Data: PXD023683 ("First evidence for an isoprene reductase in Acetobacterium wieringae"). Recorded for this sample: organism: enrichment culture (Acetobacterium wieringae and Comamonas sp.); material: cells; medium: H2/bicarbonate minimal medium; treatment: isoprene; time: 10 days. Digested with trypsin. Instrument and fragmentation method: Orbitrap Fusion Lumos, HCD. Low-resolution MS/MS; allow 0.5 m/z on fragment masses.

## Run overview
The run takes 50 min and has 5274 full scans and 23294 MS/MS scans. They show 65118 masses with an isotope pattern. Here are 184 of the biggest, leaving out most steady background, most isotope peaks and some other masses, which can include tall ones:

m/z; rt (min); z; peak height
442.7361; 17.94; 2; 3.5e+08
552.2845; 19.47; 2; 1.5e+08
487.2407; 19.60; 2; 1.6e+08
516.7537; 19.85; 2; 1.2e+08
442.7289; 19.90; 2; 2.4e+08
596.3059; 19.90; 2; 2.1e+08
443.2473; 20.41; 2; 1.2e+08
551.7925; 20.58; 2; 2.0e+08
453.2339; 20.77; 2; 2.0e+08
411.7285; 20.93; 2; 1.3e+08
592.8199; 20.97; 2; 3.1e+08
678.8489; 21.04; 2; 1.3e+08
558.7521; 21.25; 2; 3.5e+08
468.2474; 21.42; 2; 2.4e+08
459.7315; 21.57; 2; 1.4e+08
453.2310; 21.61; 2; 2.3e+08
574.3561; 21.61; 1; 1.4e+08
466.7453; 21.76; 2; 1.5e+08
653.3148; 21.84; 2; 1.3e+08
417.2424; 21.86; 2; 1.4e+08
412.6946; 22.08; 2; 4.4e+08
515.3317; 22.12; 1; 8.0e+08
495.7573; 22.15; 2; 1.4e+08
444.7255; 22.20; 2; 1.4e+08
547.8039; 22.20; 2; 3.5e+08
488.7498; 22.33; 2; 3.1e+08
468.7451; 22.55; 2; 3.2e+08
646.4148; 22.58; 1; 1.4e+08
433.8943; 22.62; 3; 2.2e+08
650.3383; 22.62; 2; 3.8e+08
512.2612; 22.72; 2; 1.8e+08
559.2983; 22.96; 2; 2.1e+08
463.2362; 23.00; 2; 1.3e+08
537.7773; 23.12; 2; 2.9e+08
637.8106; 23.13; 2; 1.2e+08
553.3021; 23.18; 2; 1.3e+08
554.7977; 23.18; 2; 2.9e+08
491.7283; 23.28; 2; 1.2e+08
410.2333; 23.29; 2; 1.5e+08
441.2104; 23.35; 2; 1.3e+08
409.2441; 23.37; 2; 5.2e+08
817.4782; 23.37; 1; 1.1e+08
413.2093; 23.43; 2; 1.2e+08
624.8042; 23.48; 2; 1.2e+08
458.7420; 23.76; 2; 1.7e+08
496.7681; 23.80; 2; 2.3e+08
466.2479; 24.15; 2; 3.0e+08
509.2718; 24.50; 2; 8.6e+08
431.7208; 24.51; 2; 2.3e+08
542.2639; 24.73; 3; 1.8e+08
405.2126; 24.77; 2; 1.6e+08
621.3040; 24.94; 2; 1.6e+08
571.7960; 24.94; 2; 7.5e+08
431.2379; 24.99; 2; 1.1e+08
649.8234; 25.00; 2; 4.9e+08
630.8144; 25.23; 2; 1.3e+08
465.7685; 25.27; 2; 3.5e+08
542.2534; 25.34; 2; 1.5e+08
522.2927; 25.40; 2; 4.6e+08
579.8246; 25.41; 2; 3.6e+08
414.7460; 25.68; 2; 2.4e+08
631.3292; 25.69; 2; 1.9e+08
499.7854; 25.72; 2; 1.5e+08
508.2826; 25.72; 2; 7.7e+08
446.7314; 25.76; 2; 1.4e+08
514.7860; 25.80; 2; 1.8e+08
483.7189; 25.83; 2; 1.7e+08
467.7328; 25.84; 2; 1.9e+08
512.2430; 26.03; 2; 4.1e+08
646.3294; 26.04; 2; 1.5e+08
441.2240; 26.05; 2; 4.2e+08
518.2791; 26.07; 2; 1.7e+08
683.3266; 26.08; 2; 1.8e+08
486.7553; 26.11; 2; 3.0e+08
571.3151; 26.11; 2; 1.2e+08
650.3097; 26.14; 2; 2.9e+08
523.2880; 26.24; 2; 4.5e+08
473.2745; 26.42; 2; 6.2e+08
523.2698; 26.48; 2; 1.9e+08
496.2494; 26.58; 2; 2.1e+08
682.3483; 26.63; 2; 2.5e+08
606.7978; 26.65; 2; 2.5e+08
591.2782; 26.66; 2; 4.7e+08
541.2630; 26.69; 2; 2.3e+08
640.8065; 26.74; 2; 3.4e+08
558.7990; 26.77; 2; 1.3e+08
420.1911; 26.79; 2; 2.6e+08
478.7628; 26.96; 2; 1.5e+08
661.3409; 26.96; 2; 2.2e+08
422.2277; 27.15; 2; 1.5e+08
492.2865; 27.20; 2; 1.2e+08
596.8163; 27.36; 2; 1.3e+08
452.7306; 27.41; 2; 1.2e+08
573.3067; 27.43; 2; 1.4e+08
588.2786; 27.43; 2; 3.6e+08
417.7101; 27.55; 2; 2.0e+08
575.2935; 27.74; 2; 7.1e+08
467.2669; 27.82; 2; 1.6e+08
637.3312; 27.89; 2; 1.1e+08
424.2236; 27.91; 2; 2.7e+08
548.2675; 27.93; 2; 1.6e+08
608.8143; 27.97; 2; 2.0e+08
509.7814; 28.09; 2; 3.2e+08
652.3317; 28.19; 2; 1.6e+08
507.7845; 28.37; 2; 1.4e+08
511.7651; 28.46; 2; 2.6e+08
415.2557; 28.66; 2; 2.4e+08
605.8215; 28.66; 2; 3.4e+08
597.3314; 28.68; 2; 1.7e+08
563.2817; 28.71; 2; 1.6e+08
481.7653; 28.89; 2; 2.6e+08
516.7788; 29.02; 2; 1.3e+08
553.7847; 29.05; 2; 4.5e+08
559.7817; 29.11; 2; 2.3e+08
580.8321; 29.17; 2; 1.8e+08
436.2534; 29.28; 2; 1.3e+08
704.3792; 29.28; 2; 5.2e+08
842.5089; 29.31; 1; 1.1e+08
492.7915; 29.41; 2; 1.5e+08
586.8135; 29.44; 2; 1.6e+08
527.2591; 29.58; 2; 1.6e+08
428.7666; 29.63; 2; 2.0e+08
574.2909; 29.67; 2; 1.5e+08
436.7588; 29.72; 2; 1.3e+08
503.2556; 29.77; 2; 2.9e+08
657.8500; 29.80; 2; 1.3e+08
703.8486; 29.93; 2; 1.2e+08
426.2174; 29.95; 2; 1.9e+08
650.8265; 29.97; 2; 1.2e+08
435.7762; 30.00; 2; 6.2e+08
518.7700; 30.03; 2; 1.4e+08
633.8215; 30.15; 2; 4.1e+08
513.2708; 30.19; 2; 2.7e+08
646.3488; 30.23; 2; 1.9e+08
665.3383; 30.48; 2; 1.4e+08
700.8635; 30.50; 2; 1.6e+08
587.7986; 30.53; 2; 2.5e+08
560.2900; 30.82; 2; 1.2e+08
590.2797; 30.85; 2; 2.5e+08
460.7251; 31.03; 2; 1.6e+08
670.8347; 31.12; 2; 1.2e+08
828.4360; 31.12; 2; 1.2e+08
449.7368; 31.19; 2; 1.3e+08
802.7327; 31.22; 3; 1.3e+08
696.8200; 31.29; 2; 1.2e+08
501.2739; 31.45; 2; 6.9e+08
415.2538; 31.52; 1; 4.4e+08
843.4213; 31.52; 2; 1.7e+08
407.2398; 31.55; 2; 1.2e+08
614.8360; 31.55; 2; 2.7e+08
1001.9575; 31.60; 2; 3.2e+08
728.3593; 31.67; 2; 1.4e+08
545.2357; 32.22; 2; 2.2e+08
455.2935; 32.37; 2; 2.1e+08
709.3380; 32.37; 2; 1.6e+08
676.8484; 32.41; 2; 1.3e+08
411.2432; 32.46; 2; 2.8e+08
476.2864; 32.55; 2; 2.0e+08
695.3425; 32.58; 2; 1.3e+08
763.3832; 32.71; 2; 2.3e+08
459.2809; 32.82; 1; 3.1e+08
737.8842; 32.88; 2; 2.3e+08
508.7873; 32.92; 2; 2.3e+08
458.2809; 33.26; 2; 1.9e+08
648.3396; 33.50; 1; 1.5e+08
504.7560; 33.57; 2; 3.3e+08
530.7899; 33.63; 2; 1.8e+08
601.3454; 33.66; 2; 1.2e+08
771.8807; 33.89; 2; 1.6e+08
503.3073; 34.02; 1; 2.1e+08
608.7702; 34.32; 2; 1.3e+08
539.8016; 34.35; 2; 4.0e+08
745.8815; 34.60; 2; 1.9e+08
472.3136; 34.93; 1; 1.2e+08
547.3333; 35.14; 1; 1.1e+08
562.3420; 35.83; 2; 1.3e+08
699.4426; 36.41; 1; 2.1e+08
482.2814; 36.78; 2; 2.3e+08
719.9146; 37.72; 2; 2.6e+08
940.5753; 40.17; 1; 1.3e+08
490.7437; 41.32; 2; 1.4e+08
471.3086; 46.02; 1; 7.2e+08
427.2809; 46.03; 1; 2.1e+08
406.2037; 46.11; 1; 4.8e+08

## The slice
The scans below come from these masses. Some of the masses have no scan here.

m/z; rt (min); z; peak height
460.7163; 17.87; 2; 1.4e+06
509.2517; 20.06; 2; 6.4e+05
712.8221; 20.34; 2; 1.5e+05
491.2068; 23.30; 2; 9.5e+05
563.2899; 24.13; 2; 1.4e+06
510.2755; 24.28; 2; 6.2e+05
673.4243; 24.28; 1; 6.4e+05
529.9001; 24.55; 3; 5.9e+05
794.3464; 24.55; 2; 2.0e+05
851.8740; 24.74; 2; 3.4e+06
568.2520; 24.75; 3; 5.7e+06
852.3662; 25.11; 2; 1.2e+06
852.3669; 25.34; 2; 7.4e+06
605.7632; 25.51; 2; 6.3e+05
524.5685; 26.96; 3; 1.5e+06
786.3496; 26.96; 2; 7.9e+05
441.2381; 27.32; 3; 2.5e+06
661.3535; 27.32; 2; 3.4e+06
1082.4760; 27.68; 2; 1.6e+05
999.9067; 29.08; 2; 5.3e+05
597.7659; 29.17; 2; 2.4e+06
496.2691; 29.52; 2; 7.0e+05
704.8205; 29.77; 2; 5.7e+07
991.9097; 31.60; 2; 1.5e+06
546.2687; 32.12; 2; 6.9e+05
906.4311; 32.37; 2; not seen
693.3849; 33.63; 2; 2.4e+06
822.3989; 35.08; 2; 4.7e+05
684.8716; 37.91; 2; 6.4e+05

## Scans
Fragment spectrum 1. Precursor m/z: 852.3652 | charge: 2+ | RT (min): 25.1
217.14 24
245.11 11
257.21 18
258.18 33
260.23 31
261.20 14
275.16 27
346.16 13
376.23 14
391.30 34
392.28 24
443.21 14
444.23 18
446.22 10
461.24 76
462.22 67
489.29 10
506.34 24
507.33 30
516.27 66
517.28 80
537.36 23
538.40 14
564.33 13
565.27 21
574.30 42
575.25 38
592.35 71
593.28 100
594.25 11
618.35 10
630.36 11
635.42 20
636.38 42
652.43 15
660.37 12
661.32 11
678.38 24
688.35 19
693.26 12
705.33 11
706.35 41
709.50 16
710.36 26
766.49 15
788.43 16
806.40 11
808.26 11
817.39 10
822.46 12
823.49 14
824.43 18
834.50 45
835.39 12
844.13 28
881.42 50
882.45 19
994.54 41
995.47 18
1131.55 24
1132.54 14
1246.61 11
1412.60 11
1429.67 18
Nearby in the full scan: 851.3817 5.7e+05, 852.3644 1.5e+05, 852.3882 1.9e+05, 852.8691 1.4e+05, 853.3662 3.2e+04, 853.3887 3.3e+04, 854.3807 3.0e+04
Interpreted peaks: 881.42 y8 | 994.54 y9 | 258.18 y2-NH3 | 275.16 y2 | 710.36 b7 | 1131.55 y10 | 537.36 y4 | 635.42 y5-NH3 | 882.45 y8 iso1 | 824.43 y7 | 257.21 y2-H2O | 995.47 y9 iso1 | 1429.67 b14 | 709.50 y13++ | 766.49 y14++ | 652.43 y5 | 823.49 b8 | 1132.54 y10 iso1 | 693.26 b7-NH3 | 1246.61 y11 | 1412.60 b14-NH3 | 806.40 b8-NH3 or y7-H2O
Assignment: ATNGNN[+0.9840]HLGGDDFDQK - 50%; alternatively ATNGN[+0.9840]NHLGGDDFDQK - 25%; alternatively ATN[+0.9840]GNNHLGGDDFDQK - 20%

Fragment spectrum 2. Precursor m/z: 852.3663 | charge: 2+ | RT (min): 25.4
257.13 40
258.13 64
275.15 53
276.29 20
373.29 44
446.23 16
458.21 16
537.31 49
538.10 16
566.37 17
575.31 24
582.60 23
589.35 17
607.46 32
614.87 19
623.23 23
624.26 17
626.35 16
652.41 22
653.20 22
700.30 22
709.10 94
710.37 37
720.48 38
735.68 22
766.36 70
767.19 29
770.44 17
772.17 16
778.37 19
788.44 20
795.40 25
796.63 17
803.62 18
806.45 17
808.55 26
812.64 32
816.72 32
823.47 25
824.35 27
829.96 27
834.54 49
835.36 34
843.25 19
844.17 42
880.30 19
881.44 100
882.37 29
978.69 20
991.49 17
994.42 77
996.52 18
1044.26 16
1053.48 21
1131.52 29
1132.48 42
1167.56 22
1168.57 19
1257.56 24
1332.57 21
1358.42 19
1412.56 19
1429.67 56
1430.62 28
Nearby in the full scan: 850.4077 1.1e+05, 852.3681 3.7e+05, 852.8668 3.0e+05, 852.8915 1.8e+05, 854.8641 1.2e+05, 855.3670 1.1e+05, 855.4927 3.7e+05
Interpreted peaks: 881.44 y8 | 709.10 y13++ | 994.42 y9 | 766.36 y14++ | 258.13 y2-NH3 | 1429.67 b14 | 275.15 y2 | 537.31 y4 | 844.17 prec-NH3++ | 257.13 y2-H2O | 710.37 b7 | 816.72 y15++ | 882.37 y8 iso1 | 1131.52 y10 | 1430.62 b14 iso1 | 824.35 y7 | 795.40 a8 | 823.47 b8 | 623.23 y11++ | 652.41 y5 | 1167.56 b12 | 843.25 prec-H2O++ | 1168.57 b12 iso1 | 1412.56 b14-NH3 | 880.30 b9 | 566.37 y10++
Assignment: ATN[+0.9840]GNNHLGGDDFDQK - 65%; alternatively ATNGN[+0.9840]NHLGGDDFDQK - 25%; alternatively ATNGNN[+0.9840]HLGGDDFDQK - 10%

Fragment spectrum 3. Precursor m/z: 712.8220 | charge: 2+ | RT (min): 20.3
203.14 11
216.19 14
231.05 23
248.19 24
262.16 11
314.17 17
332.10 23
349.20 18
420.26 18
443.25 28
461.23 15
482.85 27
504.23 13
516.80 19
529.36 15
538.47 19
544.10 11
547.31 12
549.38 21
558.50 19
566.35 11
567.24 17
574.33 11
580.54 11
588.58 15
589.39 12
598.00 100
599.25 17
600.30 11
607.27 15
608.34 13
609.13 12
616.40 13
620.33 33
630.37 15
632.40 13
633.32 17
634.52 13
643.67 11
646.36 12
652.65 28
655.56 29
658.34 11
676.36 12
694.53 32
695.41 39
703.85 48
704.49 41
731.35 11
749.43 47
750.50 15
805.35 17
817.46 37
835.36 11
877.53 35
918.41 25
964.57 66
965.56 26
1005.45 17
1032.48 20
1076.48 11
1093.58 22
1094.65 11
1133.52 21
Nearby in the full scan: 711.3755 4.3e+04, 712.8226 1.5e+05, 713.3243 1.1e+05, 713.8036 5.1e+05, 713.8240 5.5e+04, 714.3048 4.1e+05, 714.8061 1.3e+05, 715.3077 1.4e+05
Interpreted peaks: 598.00 y11++ | 964.57 y9 | 703.85 prec-H2O++ | 749.43 y7 | 877.53 y8 | 620.33 y6 | 655.56 y12++ | 443.25 b4-H2O | 482.85 y9++ | 965.56 y9 iso1 | 248.19 y2 | 231.05 b2 | 332.10 b3 | 1093.58 y10 | 549.38 y5 | 349.20 y3 | 420.26 y4 | 1005.45 b9 | 314.17 b3-H2O | 805.35 b7 | 461.23 b4 | 750.50 y7 iso1 | 676.36 b6 | 547.31 y10++ | 1094.65 y10 iso1 | 203.14 a2 | 1076.48 b10 | 731.35 y7-H2O | 658.34 b6-H2O
Assignment: DDTESKEAEATTK - 99%

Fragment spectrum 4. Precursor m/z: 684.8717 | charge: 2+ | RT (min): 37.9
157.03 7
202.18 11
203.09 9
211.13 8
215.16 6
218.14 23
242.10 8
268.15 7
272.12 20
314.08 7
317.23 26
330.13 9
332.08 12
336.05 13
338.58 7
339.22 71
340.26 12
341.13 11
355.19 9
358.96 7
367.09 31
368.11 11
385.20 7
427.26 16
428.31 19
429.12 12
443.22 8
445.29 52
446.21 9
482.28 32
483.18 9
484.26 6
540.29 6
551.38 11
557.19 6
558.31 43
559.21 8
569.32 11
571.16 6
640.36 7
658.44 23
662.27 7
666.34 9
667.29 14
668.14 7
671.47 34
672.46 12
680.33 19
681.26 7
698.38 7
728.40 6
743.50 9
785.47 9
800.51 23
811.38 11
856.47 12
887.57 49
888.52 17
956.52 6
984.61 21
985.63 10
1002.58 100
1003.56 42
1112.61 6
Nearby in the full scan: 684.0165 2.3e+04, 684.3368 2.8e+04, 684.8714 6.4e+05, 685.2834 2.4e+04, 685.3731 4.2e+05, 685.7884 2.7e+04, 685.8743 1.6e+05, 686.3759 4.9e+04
Interpreted peaks: 1002.58 y9 | 339.22 a4 | 445.29 y4 | 887.57 y8 | 558.31 y5 | 1003.56 y9 iso1 | 671.47 y6 | 482.28 b5 | 367.09 b4 | 317.23 y3 | 800.51 y7 | 218.14 y2 | 680.33 b7-H2O | 428.31 y4-NH3 | 888.52 y8 iso1 | 427.26 y4-H2O | 672.46 y6 iso1 | 811.38 b8 | 569.32 b6 | 551.38 y10++ or b6-H2O | 446.21 y4 iso1 | 483.18 b5 iso1 | 559.21 y5 iso1 | 211.13 b2 | 268.15 b3 | 698.38 b7 | 540.29 y5-H2O
Assignment: [-17.0265]-QVGVDSELIQVAK - 99%

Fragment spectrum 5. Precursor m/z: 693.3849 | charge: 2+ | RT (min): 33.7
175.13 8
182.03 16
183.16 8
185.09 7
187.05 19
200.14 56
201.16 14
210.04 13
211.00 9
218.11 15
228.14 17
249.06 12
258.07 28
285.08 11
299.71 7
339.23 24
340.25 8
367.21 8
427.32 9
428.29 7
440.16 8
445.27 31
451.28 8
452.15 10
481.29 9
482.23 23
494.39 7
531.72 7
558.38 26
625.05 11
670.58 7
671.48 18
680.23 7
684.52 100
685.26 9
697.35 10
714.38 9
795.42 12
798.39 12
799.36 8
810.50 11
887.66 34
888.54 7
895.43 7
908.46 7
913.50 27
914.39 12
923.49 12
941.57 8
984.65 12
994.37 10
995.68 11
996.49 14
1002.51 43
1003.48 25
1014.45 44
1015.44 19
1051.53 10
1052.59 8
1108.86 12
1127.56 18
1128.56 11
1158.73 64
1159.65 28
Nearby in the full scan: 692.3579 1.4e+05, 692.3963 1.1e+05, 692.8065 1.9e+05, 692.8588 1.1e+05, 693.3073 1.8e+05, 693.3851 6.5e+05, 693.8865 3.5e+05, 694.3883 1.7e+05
Against scan 4, the neutral mass is about 17.03 Da heavier. Recurring here: that scan's y2, y4, y5, y6, y8 and y9. Moved by the same mass: that scan's b2 to 228.14, b3 to 285.08.
Interpreted peaks: 684.52 prec-H2O++ | 1158.73 y11 | 200.14 a2 | 1002.51 y9 | 887.66 y8 | 445.27 y4 | 1159.65 y11 iso1 | 913.50 a9 | 558.38 y5 | 1003.48 y9 iso1 | 482.23 b5-NH3 | 671.48 y6 | 228.14 b2 | 218.11 y2 | 923.49 b9-H2O | 810.50 b8-H2O | 285.08 b3 | 697.35 b7-H2O | 1051.53 b10-H2O | 481.29 b5-H2O | 427.32 y4-H2O | 941.57 b9 | 367.21 b4-NH3 | 888.54 y8 iso1
Assignment: QVGVDSELIQVAK - 99%

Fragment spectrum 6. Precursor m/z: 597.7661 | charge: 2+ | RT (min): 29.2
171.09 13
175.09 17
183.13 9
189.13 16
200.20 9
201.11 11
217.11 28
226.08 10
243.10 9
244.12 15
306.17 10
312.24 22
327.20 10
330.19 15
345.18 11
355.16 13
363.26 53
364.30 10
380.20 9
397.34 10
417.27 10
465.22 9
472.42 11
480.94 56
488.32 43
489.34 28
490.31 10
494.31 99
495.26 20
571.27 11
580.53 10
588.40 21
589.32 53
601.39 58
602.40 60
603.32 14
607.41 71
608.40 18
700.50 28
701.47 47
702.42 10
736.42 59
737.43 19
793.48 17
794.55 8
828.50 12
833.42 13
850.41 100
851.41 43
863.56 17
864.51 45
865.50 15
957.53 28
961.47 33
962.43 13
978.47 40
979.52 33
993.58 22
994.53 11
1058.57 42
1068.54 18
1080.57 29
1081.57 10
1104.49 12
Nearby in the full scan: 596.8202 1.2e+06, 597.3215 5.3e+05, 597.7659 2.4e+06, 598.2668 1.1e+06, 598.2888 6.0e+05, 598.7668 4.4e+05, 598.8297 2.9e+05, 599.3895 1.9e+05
Interpreted peaks: 850.41 y7 | 494.31 y4 | 607.41 y5 | 736.42 y6 | 363.26 y3 | 701.47 b6 | 851.41 y7 iso1 | 978.47 y8 | 217.11 b2 | 495.26 y4 iso1 | 737.43 y6 iso1 | 608.40 y5 iso1 | 175.09 y1 | 189.13 a2 | 833.42 y7-NH3 | 571.27 b5-NH3 | 345.18 b3 | 364.30 y3 iso1 | 306.17 y2 | 327.20 b3-H2O | 702.42 b6 iso1
Assignment: TDQNEIMGMR - 99%

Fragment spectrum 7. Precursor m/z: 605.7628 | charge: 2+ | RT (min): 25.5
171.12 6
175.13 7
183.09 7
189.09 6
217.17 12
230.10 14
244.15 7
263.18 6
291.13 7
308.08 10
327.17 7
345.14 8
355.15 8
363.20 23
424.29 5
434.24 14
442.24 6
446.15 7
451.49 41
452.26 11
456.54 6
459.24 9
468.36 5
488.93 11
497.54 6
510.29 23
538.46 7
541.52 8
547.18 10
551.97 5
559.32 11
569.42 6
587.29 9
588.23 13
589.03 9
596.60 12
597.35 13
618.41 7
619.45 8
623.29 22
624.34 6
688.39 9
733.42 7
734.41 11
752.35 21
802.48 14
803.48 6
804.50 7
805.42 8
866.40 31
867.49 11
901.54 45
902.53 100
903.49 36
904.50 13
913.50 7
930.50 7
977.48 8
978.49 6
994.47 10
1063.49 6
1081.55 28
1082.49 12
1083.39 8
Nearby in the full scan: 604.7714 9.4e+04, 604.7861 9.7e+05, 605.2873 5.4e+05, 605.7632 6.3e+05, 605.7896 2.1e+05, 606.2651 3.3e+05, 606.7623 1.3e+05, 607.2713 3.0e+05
Relative to scan 6, this peptide measures about 15.99 Da heavier. Shared peaks include that scan's b2, y1 and y3. Shifted by that mass: that scan's y4 to 510.29, y5 to 623.29, y6 to 752.35, y7 to 866.40, y8 to 994.47.
Interpreted peaks: 866.40 y7 | 363.20 y3 | 510.29 y4 | 623.29 y5 | 752.35 y6 | 588.23 b5 | 596.60 prec-H2O++ | 217.17 b2 | 867.49 y7 iso1 | 734.41 y6-H2O | 994.47 y8 | 459.24 b4 | 977.48 y8-NH3 | 327.17 b3-H2O | 175.13 y1 | 189.09 a2 | 442.24 b4-NH3 | 624.34 y5 iso1
Assignment: TDQNEIM[+15.9949]GMR - 95%

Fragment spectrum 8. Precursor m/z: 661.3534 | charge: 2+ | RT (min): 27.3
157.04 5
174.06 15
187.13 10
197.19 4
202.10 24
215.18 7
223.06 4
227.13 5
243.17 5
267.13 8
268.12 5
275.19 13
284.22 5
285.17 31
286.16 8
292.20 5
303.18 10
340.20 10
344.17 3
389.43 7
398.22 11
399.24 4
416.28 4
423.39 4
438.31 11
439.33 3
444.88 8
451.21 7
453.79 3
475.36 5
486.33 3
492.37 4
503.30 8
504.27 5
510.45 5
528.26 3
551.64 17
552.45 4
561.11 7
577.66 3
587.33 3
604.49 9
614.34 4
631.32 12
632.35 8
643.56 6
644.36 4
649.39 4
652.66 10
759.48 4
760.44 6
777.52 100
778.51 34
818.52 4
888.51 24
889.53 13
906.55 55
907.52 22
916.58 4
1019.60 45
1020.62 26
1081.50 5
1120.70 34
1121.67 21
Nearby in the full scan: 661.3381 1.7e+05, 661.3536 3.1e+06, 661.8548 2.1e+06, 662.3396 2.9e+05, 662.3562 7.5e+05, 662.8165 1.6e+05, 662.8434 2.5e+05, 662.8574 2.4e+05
Interpreted peaks: 777.52 y6 | 906.55 y7 | 1019.60 y8 | 778.51 y6 iso1 | 1120.70 y9 | 285.17 b3-H2O | 1020.62 y8 iso1 | 888.51 y7-H2O | 202.10 b2 | 907.52 y7 iso1 | 1121.67 y9 iso1 | 174.06 a2 | 275.19 a3 or y2 | 398.22 b4-H2O | 438.31 y3 | 303.18 b3 | 652.66 prec-H2O++ | 604.49 y10++ | 444.88 y7-H2O++ | 389.43 y6++ | 760.44 y6-NH3 | 510.45 y8++ | 614.34 a6 | 416.28 b4 | 759.48 y6-H2O | 453.79 y7++ | 528.26 b5-NH3 | 439.33 y3 iso1
Assignment: NSTIEPELYKK - 99%

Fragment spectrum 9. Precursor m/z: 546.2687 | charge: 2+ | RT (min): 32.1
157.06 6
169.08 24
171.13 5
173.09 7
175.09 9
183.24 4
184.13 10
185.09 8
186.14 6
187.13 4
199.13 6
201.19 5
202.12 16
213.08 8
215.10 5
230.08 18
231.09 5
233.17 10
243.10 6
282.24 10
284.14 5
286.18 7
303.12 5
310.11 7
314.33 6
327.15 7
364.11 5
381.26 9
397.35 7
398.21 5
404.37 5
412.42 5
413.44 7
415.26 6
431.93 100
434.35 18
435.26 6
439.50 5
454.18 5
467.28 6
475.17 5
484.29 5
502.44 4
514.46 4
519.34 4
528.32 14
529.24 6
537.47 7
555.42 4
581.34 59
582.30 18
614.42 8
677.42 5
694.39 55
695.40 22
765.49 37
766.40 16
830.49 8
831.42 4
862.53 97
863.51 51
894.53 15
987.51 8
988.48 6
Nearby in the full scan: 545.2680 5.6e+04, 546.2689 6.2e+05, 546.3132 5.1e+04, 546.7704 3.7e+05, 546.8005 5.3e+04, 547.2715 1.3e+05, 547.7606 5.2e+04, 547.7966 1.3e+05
Interpreted peaks: 431.93 y7++ | 862.53 y7 | 581.34 y4 | 694.39 y5 | 863.51 y7 iso1 | 765.49 y6 | 695.40 y5 iso1 | 582.30 y4 iso1 | 230.08 b2 | 434.35 y3 | 202.12 a2 | 766.40 y6 iso1 | 381.26 b4-NH3 | 175.09 y1 | 213.08 b2-NH3 | 286.18 y2-NH3 | 327.15 b3 | 310.11 b3-NH3 | 435.26 y3 iso1 | 677.42 y5-NH3 | 398.21 b4 | 303.12 y2
Assignment: NDPALFMQR - 99%

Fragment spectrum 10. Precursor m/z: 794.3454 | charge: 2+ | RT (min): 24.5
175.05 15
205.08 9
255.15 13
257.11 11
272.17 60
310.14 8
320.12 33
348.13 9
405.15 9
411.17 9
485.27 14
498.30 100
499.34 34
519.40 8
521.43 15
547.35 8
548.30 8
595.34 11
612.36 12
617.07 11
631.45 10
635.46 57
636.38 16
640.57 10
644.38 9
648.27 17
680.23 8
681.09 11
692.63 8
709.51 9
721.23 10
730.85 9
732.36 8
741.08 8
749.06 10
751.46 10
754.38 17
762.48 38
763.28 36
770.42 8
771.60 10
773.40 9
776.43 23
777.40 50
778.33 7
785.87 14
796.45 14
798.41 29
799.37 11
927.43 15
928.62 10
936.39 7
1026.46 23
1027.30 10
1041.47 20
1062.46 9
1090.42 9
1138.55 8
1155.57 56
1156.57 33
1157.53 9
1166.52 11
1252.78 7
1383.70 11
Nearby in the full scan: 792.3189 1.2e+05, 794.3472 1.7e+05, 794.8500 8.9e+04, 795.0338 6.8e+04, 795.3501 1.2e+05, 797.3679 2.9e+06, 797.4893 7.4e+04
Interpreted peaks: 498.30 y4 | 272.17 y2 | 635.46 y5 | 1155.57 y9 | 499.34 y4 iso1 | 1156.57 y9 iso1 | 320.12 b3 | 798.41 y6 | 1041.47 y8 | 636.38 y5 iso1 | 927.43 y7 | 521.43 y8++ | 175.05 y1 | 255.15 y2-NH3 | 799.37 y6 iso1 | 1383.70 y11 | 928.62 y7 iso1 | 405.15 a4 | 1090.42 b9 | 1062.46 a9 | 205.08 b2 | 692.63 y11++ | 1138.55 y9-NH3 | 519.40 a5 | 547.35 b5 | 936.39 b8-NH3
Assignment: GM[+15.9949]DINNEYHPEPR - 99%

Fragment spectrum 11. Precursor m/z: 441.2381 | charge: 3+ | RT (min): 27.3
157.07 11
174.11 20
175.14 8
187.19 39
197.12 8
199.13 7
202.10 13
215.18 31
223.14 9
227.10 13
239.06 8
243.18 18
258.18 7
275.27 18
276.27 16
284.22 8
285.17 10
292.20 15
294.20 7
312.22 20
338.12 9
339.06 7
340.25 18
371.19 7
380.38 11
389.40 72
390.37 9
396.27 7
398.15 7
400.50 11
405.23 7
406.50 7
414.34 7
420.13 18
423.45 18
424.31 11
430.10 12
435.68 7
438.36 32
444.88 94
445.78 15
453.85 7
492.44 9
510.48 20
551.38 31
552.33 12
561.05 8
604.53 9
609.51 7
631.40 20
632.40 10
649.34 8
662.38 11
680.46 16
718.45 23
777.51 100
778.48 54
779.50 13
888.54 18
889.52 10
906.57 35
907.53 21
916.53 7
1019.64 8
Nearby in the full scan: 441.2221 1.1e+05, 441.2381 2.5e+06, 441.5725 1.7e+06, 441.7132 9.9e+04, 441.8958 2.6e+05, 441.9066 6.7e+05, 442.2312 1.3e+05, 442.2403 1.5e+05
The same neutral mass as scan 8, at another charge and at about the same time. Shared peaks include that scan's y3, y6, y6++, y7, y7++, y8, y8++ and y10++.
Interpreted peaks: 777.51 y6 | 444.88 y7-H2O++ | 389.40 y6++ | 778.48 y6 iso1 | 906.57 y7 | 438.36 y3 | 551.38 y4 | 907.53 y7 iso1 | 174.11 a2 | 510.48 y8++ | 888.54 y7-H2O | 275.27 y2 | 680.46 y5 | 202.10 b2 | 552.33 y4 iso1 | 380.38 y6-H2O++ | 889.52 y7-H2O iso1 | 285.17 b3-H2O | 604.53 y10++ | 561.05 y9++ | 1019.64 y8 | 258.18 y2-NH3 | 453.85 y7++
Assignment: NSTIEPELYKK - 99%

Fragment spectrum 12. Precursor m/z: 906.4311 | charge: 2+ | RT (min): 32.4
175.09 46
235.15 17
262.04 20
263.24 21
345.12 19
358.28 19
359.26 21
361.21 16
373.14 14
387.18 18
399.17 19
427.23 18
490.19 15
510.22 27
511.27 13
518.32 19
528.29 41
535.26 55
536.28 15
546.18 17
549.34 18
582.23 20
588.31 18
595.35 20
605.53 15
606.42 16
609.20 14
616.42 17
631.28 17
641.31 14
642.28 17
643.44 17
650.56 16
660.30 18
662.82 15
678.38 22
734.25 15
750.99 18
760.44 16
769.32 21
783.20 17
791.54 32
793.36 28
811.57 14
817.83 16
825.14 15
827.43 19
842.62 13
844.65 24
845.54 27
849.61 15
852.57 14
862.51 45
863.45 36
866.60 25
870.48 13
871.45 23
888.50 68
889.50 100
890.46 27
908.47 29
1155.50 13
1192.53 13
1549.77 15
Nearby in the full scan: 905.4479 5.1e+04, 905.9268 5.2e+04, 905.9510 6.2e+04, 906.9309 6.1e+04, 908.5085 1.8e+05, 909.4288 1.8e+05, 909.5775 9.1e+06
Interpreted peaks: -
Assignment: no peptide assigned

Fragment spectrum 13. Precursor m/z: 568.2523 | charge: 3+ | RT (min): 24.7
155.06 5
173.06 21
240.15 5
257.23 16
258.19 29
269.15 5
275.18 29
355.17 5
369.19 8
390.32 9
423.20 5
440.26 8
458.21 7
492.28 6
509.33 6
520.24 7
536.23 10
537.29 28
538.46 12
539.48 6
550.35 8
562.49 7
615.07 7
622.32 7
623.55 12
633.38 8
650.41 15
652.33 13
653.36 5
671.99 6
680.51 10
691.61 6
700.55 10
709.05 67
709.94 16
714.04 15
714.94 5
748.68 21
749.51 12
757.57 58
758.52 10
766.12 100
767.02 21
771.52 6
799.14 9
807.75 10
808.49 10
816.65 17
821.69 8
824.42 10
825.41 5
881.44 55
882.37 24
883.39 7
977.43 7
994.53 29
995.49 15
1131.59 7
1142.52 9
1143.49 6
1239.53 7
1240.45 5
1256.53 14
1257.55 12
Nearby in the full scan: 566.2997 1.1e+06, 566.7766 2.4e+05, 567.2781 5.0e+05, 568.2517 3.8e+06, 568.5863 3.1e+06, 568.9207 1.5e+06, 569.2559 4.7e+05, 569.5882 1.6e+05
Interpreted peaks: 766.12 y14++ | 709.05 y13++ | 881.44 y8 | 275.18 y2 | 994.53 y9 | 258.19 y2-NH3 | 537.29 y4 | 882.37 y8 iso1 | 173.06 b2 | 816.65 y15++ | 257.23 y2-H2O | 995.49 y9 iso1 | 652.33 y5 | 538.46 y4 iso1 | 623.55 y11++ | 680.51 y12++ | 824.42 y7 | 390.32 y3 | 520.24 y4-NH3 | 1131.59 y10 | 562.49 prec-H2O+++ | 977.43 y9-NH3 | 458.21 b5 | 155.06 b2-H2O | 653.36 y5 iso1 | 825.41 y7 iso1 | 355.17 b7++
Assignment: ATNGNNHLGGDDFDQK - 99%

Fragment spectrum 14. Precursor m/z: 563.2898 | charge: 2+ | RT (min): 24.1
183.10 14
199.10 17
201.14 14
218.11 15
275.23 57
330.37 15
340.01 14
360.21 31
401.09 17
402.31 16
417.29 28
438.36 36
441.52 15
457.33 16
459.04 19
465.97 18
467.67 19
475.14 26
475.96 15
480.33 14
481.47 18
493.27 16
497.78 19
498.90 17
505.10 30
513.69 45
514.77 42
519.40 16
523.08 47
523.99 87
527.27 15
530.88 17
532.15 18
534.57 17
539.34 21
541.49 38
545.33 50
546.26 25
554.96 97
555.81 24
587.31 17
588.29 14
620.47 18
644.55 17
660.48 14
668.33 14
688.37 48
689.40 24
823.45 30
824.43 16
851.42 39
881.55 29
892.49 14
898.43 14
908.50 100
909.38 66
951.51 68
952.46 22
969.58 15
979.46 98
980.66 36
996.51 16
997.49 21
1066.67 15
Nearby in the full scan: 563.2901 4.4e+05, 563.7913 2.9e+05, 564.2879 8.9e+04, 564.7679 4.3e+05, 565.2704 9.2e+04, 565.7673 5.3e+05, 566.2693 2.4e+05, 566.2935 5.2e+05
Interpreted peaks: 908.50 b8 | 979.46 b9 | 909.38 b8 iso1 | 275.23 y3 | 688.37 b6 | 851.42 b7 | 980.66 b9 iso1 | 438.36 y4 | 823.45 a7 | 689.40 b6 iso1 | 539.34 y5 | 587.31 b5 | 218.11 y2 | 969.58 y9 | 201.14 y2-NH3 | 668.33 y6 | 898.43 y8
Assignment: RAVMETYGAK - 99%

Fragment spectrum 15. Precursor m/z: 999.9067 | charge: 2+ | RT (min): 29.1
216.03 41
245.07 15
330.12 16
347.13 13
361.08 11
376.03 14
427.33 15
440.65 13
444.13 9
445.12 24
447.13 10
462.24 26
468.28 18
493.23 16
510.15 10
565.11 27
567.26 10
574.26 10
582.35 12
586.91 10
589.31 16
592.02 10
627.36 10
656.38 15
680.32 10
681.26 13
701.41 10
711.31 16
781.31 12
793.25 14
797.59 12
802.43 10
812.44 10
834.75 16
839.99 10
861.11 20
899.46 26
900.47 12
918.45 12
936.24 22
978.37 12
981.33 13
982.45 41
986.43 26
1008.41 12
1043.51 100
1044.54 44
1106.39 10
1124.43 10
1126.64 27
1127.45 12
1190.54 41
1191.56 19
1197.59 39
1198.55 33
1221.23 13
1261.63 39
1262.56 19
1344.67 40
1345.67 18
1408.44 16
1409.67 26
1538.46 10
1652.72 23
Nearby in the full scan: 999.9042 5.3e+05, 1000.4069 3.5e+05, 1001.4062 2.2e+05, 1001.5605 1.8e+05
Interpreted peaks: 1043.51 y10 | 1044.54 y10 iso1 | 1190.54 y11 | 216.03 b2 | 1261.63 y12 | 986.43 y9 | 462.24 b4 | 899.46 y8 | 445.12 b4-NH3 | 1652.72 y15 | 1191.56 y11 iso1 | 1262.56 y12 iso1 | 468.28 y4 | 330.12 b3-NH3 | 711.31 y6 | 347.13 b3 | 781.31 a7 | 900.47 y8 iso1 | 582.35 y5 | 586.91 y11-H2O++ | 812.44 y7 | 574.26 b5-NH3 | 444.13 b4-H2O
Assignment: TNMDEFAM[+15.9949]GSSTENSAYK - 99%

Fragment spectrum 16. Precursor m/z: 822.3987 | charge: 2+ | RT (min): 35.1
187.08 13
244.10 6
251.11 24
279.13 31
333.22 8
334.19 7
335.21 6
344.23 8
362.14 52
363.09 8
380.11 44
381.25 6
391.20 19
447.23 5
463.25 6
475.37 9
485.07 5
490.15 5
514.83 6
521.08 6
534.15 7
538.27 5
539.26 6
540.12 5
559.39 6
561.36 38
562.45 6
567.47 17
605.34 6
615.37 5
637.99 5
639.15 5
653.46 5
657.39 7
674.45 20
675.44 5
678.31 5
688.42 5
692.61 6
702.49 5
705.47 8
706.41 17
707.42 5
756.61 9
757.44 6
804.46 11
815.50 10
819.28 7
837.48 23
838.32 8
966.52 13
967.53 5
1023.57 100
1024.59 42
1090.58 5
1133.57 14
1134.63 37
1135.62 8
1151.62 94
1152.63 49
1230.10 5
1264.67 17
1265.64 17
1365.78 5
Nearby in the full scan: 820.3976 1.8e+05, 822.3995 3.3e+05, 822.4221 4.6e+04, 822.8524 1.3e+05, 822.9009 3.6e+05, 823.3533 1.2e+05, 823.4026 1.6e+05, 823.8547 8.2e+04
Interpreted peaks: 1023.57 y9 | 1151.62 y10 | 362.14 b3-H2O | 1152.63 y10 iso1 | 380.11 b3 | 1024.59 y9 iso1 | 561.36 y5 | 279.13 b2 | 251.11 a2 | 837.48 y7 | 674.45 y6 | 391.20 y3 | 1264.67 y11 | 567.47 y10-H2O++ | 1265.64 y11 iso1 | 1133.57 y10-H2O | 966.52 y8 | 363.09 b3-H2O iso1 | 838.32 y7 iso1 | 657.39 y6-NH3 | 381.25 b3 iso1 | 562.45 y5 iso1 | 1365.78 y12 | 678.31 b6 | 675.44 y6 iso1 | 967.53 y8 iso1
Assignment: DYTIQGEYLGISER - 99%

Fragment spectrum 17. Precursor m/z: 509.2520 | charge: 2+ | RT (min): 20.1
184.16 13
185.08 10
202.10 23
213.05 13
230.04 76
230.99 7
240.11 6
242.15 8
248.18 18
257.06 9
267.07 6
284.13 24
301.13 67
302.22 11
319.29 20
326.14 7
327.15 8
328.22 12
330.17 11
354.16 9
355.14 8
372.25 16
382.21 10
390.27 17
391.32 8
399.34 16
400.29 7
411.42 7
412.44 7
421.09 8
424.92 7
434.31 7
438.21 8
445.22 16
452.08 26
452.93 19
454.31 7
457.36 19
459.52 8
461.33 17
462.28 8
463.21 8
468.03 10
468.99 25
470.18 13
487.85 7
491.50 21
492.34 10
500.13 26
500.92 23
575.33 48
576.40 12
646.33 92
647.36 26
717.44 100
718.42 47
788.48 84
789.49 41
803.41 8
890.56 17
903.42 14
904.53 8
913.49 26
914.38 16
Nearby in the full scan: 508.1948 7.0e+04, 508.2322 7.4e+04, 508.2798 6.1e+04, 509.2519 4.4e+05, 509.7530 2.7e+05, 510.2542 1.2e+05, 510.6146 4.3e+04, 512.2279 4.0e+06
Interpreted peaks: 717.44 y8 | 646.33 y7 | 788.48 y9 | 230.04 b2 | 301.13 b3 | 575.33 y6 | 718.42 y8 iso1 | 789.49 y9 iso1 | 500.13 prec-H2O++ | 647.36 y7 iso1 | 284.13 b3-NH3 | 202.10 a2 | 319.29 y3 | 248.18 y2 | 461.33 y5 | 390.27 y4 | 372.25 b4 or y4-H2O | 903.42 y10 | 213.05 b2-NH3 | 576.40 y6 iso1 | 354.16 b4-H2O | 904.53 y10 iso1
Assignment: NDAAANAAATK - 99%

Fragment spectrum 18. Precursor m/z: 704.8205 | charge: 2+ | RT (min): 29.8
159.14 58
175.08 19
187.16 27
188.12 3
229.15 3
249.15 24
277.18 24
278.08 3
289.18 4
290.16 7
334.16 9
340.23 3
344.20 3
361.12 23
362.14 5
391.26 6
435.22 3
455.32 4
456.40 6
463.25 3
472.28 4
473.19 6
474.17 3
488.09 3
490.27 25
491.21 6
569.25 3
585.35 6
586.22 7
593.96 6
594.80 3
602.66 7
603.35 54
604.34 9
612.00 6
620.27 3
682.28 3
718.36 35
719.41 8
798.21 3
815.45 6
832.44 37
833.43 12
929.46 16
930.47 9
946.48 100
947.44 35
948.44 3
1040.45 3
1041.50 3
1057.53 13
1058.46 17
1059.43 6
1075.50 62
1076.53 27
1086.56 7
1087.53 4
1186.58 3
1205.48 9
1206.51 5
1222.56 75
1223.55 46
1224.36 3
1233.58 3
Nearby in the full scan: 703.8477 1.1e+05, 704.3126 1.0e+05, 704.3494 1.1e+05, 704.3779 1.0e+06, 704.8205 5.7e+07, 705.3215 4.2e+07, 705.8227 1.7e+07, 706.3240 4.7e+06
Interpreted peaks: 946.48 y8 | 1222.56 y10 | 1075.50 y9 | 159.14 a2 | 603.35 y5 | 1223.55 y10 iso1 | 832.44 y7 | 947.44 y8 iso1 | 718.36 y6 | 187.16 b2 | 1076.53 y9 iso1 | 490.27 y4 | 361.12 y3 | 175.08 y1 | 1058.46 y9-NH3 | 929.46 y8-NH3 | 1057.53 y9-H2O | 833.43 y7 iso1 | 334.16 b3 | 604.34 y5 iso1 | 1205.48 y10-NH3 | 930.47 y8-NH3 iso1 | 719.41 y6 iso1 | 290.16 y2 | 586.22 y5-NH3 | 585.35 y5-H2O | 491.21 y4 iso1 | 815.45 y7-NH3 | 612.00 y10++ | 1059.43 y9-NH3 iso1 | 473.19 y4-NH3 | 362.14 y3 iso1 | 472.28 y4-H2O | 463.25 b4 | 344.20 y3-NH3 | 435.22 a4
Assignment: SVFENNDLEADR - 99%

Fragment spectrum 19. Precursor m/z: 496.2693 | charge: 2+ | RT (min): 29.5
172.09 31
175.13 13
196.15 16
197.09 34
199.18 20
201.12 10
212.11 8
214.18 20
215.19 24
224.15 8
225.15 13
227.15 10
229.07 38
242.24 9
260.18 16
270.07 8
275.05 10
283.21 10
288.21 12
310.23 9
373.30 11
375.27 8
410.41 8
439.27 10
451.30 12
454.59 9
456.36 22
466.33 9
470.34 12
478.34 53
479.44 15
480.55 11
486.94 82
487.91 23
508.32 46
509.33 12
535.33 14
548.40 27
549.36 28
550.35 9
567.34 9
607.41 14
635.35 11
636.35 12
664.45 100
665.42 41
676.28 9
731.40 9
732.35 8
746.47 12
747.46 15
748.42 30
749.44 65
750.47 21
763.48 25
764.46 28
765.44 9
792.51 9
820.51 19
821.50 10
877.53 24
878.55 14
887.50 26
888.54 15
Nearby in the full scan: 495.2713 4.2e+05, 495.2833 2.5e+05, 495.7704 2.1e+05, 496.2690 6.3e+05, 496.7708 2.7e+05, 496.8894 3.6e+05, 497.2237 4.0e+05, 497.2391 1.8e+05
Interpreted peaks: 664.45 y6 | 486.94 prec-H2O++ | 508.32 y4 | 665.42 y6 iso1 | 229.07 b3 | 172.09 b2 | 763.48 y7 | 877.53 y9 | 820.51 y8 | 878.55 y9 iso1 | 607.41 y5 | 175.13 y1 | 509.33 y4 iso1 | 746.47 y7-NH3 | 636.35 b8-H2O | 451.30 y3 | 821.50 y8 iso1 | 201.12 a3 | 439.27 y9++ | 310.23 b4-H2O | 466.33 b6-H2O | 212.11 b3-NH3
Assignment: NGGVGVGLYR - 99%

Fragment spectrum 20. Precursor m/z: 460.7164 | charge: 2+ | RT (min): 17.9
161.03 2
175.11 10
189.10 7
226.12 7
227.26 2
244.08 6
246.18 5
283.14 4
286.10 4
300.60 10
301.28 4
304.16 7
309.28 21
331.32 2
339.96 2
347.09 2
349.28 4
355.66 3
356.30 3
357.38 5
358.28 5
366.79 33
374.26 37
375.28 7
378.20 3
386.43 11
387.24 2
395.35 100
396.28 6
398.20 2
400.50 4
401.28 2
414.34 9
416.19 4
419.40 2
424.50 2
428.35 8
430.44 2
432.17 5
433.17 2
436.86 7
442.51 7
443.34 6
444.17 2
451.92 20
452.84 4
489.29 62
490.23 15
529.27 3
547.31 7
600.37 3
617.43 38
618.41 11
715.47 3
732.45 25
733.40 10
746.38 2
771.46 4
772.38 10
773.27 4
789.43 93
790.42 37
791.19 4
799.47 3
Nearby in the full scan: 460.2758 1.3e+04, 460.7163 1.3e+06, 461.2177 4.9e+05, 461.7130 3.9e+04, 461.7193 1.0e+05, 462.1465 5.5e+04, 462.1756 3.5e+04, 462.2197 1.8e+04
Interpreted peaks: 395.35 y7++ | 789.43 y7 | 489.29 y4 | 617.43 y5 | 790.42 y7 iso1 | 374.26 y3 | 366.79 y6++ | 732.45 y6 | 309.28 y5++ | 451.92 prec-H2O++ | 490.23 y4 iso1 | 386.43 y7-H2O++ | 618.41 y5 iso1 | 175.11 y1 | 733.40 y6 iso1 | 772.38 y7-NH3 | 414.34 b4-H2O | 375.28 y3 iso1 | 304.16 b3 | 189.10 b2 | 547.31 b5 | 432.17 b4 | 246.18 y2 | 773.27 y7-NH3 iso1 | 771.46 y7-H2O | 286.10 b3-H2O | 356.30 y3-H2O | 529.27 b5-H2O | 715.47 y6-NH3 | 600.37 y5-NH3 | 161.03 a2 | 746.38 b7
Assignment: MGDKDQAR - 99%

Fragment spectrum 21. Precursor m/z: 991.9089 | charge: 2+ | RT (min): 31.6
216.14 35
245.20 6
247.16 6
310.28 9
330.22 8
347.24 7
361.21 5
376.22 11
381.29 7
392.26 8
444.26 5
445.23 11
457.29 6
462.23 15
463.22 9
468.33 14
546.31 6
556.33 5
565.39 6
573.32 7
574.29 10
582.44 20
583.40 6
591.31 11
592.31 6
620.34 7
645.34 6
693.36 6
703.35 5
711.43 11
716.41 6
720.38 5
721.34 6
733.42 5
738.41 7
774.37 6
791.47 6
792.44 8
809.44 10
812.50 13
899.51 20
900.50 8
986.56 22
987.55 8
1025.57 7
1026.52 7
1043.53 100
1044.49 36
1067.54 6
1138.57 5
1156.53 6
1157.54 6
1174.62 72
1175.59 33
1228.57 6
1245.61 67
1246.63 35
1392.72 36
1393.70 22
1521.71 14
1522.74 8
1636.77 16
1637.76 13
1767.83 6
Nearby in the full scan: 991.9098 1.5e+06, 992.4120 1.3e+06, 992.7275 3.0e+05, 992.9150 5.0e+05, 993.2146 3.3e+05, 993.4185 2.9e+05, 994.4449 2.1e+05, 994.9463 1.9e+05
Compared with scan 15, the neutral mass is about 16.00 Da lighter. Recurring here: that scan's b4, y4, y5, y6, y7, y8, y9 and y10. Moved by the same mass: scan 15's y11 to 1174.62, y12 to 1245.61, y15 to 1636.77.
Interpreted peaks: 1043.53 y10 | 1174.62 y11 | 1245.61 y12 | 1392.72 y13 | 1044.49 y10 iso1 | 1246.63 y12 iso1 | 216.14 b2 | 1175.59 y11 iso1 | 1393.70 y13 iso1 | 986.56 y9 | 899.51 y8 | 582.44 y5 | 1636.77 y15 | 462.23 b4 | 468.33 y4 | 1521.71 y14 | 812.50 y7 | 1637.76 y15 iso1 | 711.43 y6 | 591.31 b5 | 445.23 b4-NH3 | 574.29 b5-NH3 | 809.44 b7 | 310.28 y2 | 330.22 b3-NH3 | 792.44 b7-NH3 | 900.50 y8 iso1 | 1522.74 y14 iso1 | 987.55 y9 iso1 | 347.24 b3 | 573.32 b5-H2O | 738.41 b6 | 1025.57 y10-H2O | 381.29 y3 | 693.36 y6-H2O | 791.47 b7-H2O | 1767.83 y16 | 1067.54 b10-NH3 | 1157.54 y11-NH3 | 1156.53 y11-H2O | 721.34 b6-NH3 | 1228.57 y12-NH3 | 583.40 y5 iso1 | 565.39 y5-NH3 | 720.38 b6-H2O | 444.26 b4-H2O
Assignment: TNMDEFAMGSSTENSAYK - 99%

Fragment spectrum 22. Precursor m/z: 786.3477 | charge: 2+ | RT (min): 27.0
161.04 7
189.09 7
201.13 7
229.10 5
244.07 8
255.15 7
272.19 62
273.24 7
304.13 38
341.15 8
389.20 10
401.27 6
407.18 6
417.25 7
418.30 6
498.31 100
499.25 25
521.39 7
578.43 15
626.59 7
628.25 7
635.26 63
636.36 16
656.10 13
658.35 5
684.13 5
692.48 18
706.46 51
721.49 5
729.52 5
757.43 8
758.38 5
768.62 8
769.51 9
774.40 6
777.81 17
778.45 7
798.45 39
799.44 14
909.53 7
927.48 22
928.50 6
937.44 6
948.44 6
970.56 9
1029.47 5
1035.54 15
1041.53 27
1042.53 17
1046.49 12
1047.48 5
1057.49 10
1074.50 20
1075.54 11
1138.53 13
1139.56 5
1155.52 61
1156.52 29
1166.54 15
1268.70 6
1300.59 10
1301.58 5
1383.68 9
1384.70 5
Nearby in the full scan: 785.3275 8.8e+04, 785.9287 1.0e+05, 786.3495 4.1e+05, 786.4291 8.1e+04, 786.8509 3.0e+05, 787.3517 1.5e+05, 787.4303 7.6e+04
Compared with scan 10, this peptide measures about 16.00 Da lighter. Recurring here: that scan's y5, y6, y7, y8, y8++, y9, y11 and y11++. Moved by the same mass: scan 10's b2 to 189.09, b3 to 304.13, b9 to 1074.50.
Interpreted peaks: 498.31 y4 | 635.26 y5 | 272.19 y2 | 1155.52 y9 | 798.45 y6 | 304.13 b3 | 1156.52 y9 iso1 | 1041.53 y8 | 499.25 y4 iso1 | 927.48 y7 | 1074.50 b9 | 692.48 y11++ | 1042.53 y8 iso1 | 636.36 y5 iso1 | 578.43 y9++ | 799.44 y6 iso1 | 1138.53 y9-NH3 | 1046.49 a9 | 1075.54 b9 iso1 | 389.20 a4 | 1057.49 b9-NH3 | 1300.59 b11 | 1383.68 y11 | 417.25 b4 | 189.09 b2 | 521.39 y8++ | 255.15 y2-NH3 | 161.04 a2 | 628.25 b6-NH3 | 774.40 b7 | 401.27 y3 | 1268.70 y10 | 937.44 b8 | 928.50 y7 iso1 | 1301.58 b11 iso1 | 1139.56 y9-NH3 iso1 | 1384.70 y11 iso1
Assignment: GMDINNEYHPEPR - 99%

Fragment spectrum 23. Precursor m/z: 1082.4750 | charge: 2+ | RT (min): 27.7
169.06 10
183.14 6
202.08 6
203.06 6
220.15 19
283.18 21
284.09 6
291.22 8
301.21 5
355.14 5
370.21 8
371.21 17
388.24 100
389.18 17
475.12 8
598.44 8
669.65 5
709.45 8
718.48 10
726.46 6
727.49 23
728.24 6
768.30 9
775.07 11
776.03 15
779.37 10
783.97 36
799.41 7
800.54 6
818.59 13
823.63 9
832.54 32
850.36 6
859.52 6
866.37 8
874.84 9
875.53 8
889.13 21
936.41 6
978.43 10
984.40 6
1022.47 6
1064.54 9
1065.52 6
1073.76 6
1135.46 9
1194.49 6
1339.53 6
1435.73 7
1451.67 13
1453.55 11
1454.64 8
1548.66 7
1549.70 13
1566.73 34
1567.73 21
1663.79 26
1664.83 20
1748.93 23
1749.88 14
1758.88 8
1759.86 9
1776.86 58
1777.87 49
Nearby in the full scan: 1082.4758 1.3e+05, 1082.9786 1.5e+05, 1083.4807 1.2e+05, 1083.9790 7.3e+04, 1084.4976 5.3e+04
Interpreted peaks: 388.24 y4 | 1776.86 b17 | 1777.87 b17 iso1 | 783.97 b15++ | 1566.73 b15 | 832.54 b16++ | 1663.79 b16 | 889.13 b17++ | 1567.73 b15 iso1 | 1664.83 b16 iso1 | 220.15 y2 | 371.21 y4-NH3 | 389.18 y4 iso1 | 1549.70 b15-NH3 | 1451.67 b14 | 775.07 b15-H2O++ | 1759.86 b17-H2O iso1 | 1135.46 b11 | 291.22 y3 | 1758.88 b17-H2O | 370.21 y4-H2O | 598.44 y6 | 799.41 b7 | 1548.66 b15-H2O | 183.14 a2 | 202.08 y2-H2O | 726.46 b14++ | 1073.76 prec-H2O++
Assignment: IPQEDTDGAAHSNDDPIPANS - 90%

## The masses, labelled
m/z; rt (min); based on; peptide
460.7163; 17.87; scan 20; MGDKDQAR
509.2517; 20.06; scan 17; NDAAANAAATK
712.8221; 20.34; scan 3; DDTESKEAEATTK
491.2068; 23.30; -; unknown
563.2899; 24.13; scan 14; RAVMETYGAK
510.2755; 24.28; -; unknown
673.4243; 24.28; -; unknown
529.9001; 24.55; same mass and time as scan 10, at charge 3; GM[+15.9949]DINNEYHPEPR
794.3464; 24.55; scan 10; GM[+15.9949]DINNEYHPEPR
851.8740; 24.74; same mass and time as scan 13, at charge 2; ATNGNNHLGGDDFDQK
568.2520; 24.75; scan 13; ATNGNNHLGGDDFDQK
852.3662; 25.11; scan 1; ATNGNN[+0.9840]HLGGDDFDQK (site uncertain)
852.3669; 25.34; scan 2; ATN[+0.9840]GNNHLGGDDFDQK (site uncertain)
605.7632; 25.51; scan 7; TDQNEIM[+15.9949]GMR
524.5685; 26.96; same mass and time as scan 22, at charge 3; GMDINNEYHPEPR
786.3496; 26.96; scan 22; GMDINNEYHPEPR
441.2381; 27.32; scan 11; NSTIEPELYKK
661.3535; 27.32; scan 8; NSTIEPELYKK
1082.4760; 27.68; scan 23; IPQEDTDGAAHSNDDPIPANS
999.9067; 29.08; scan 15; TNMDEFAM[+15.9949]GSSTENSAYK
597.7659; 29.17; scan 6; TDQNEIMGMR
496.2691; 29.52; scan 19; NGGVGVGLYR
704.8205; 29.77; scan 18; SVFENNDLEADR
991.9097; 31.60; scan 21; TNMDEFAMGSSTENSAYK
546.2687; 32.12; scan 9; NDPALFMQR
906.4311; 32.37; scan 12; unknown
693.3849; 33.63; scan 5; QVGVDSELIQVAK
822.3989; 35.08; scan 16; DYTIQGEYLGISER
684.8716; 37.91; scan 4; [-17.0265]-QVGVDSELIQVAK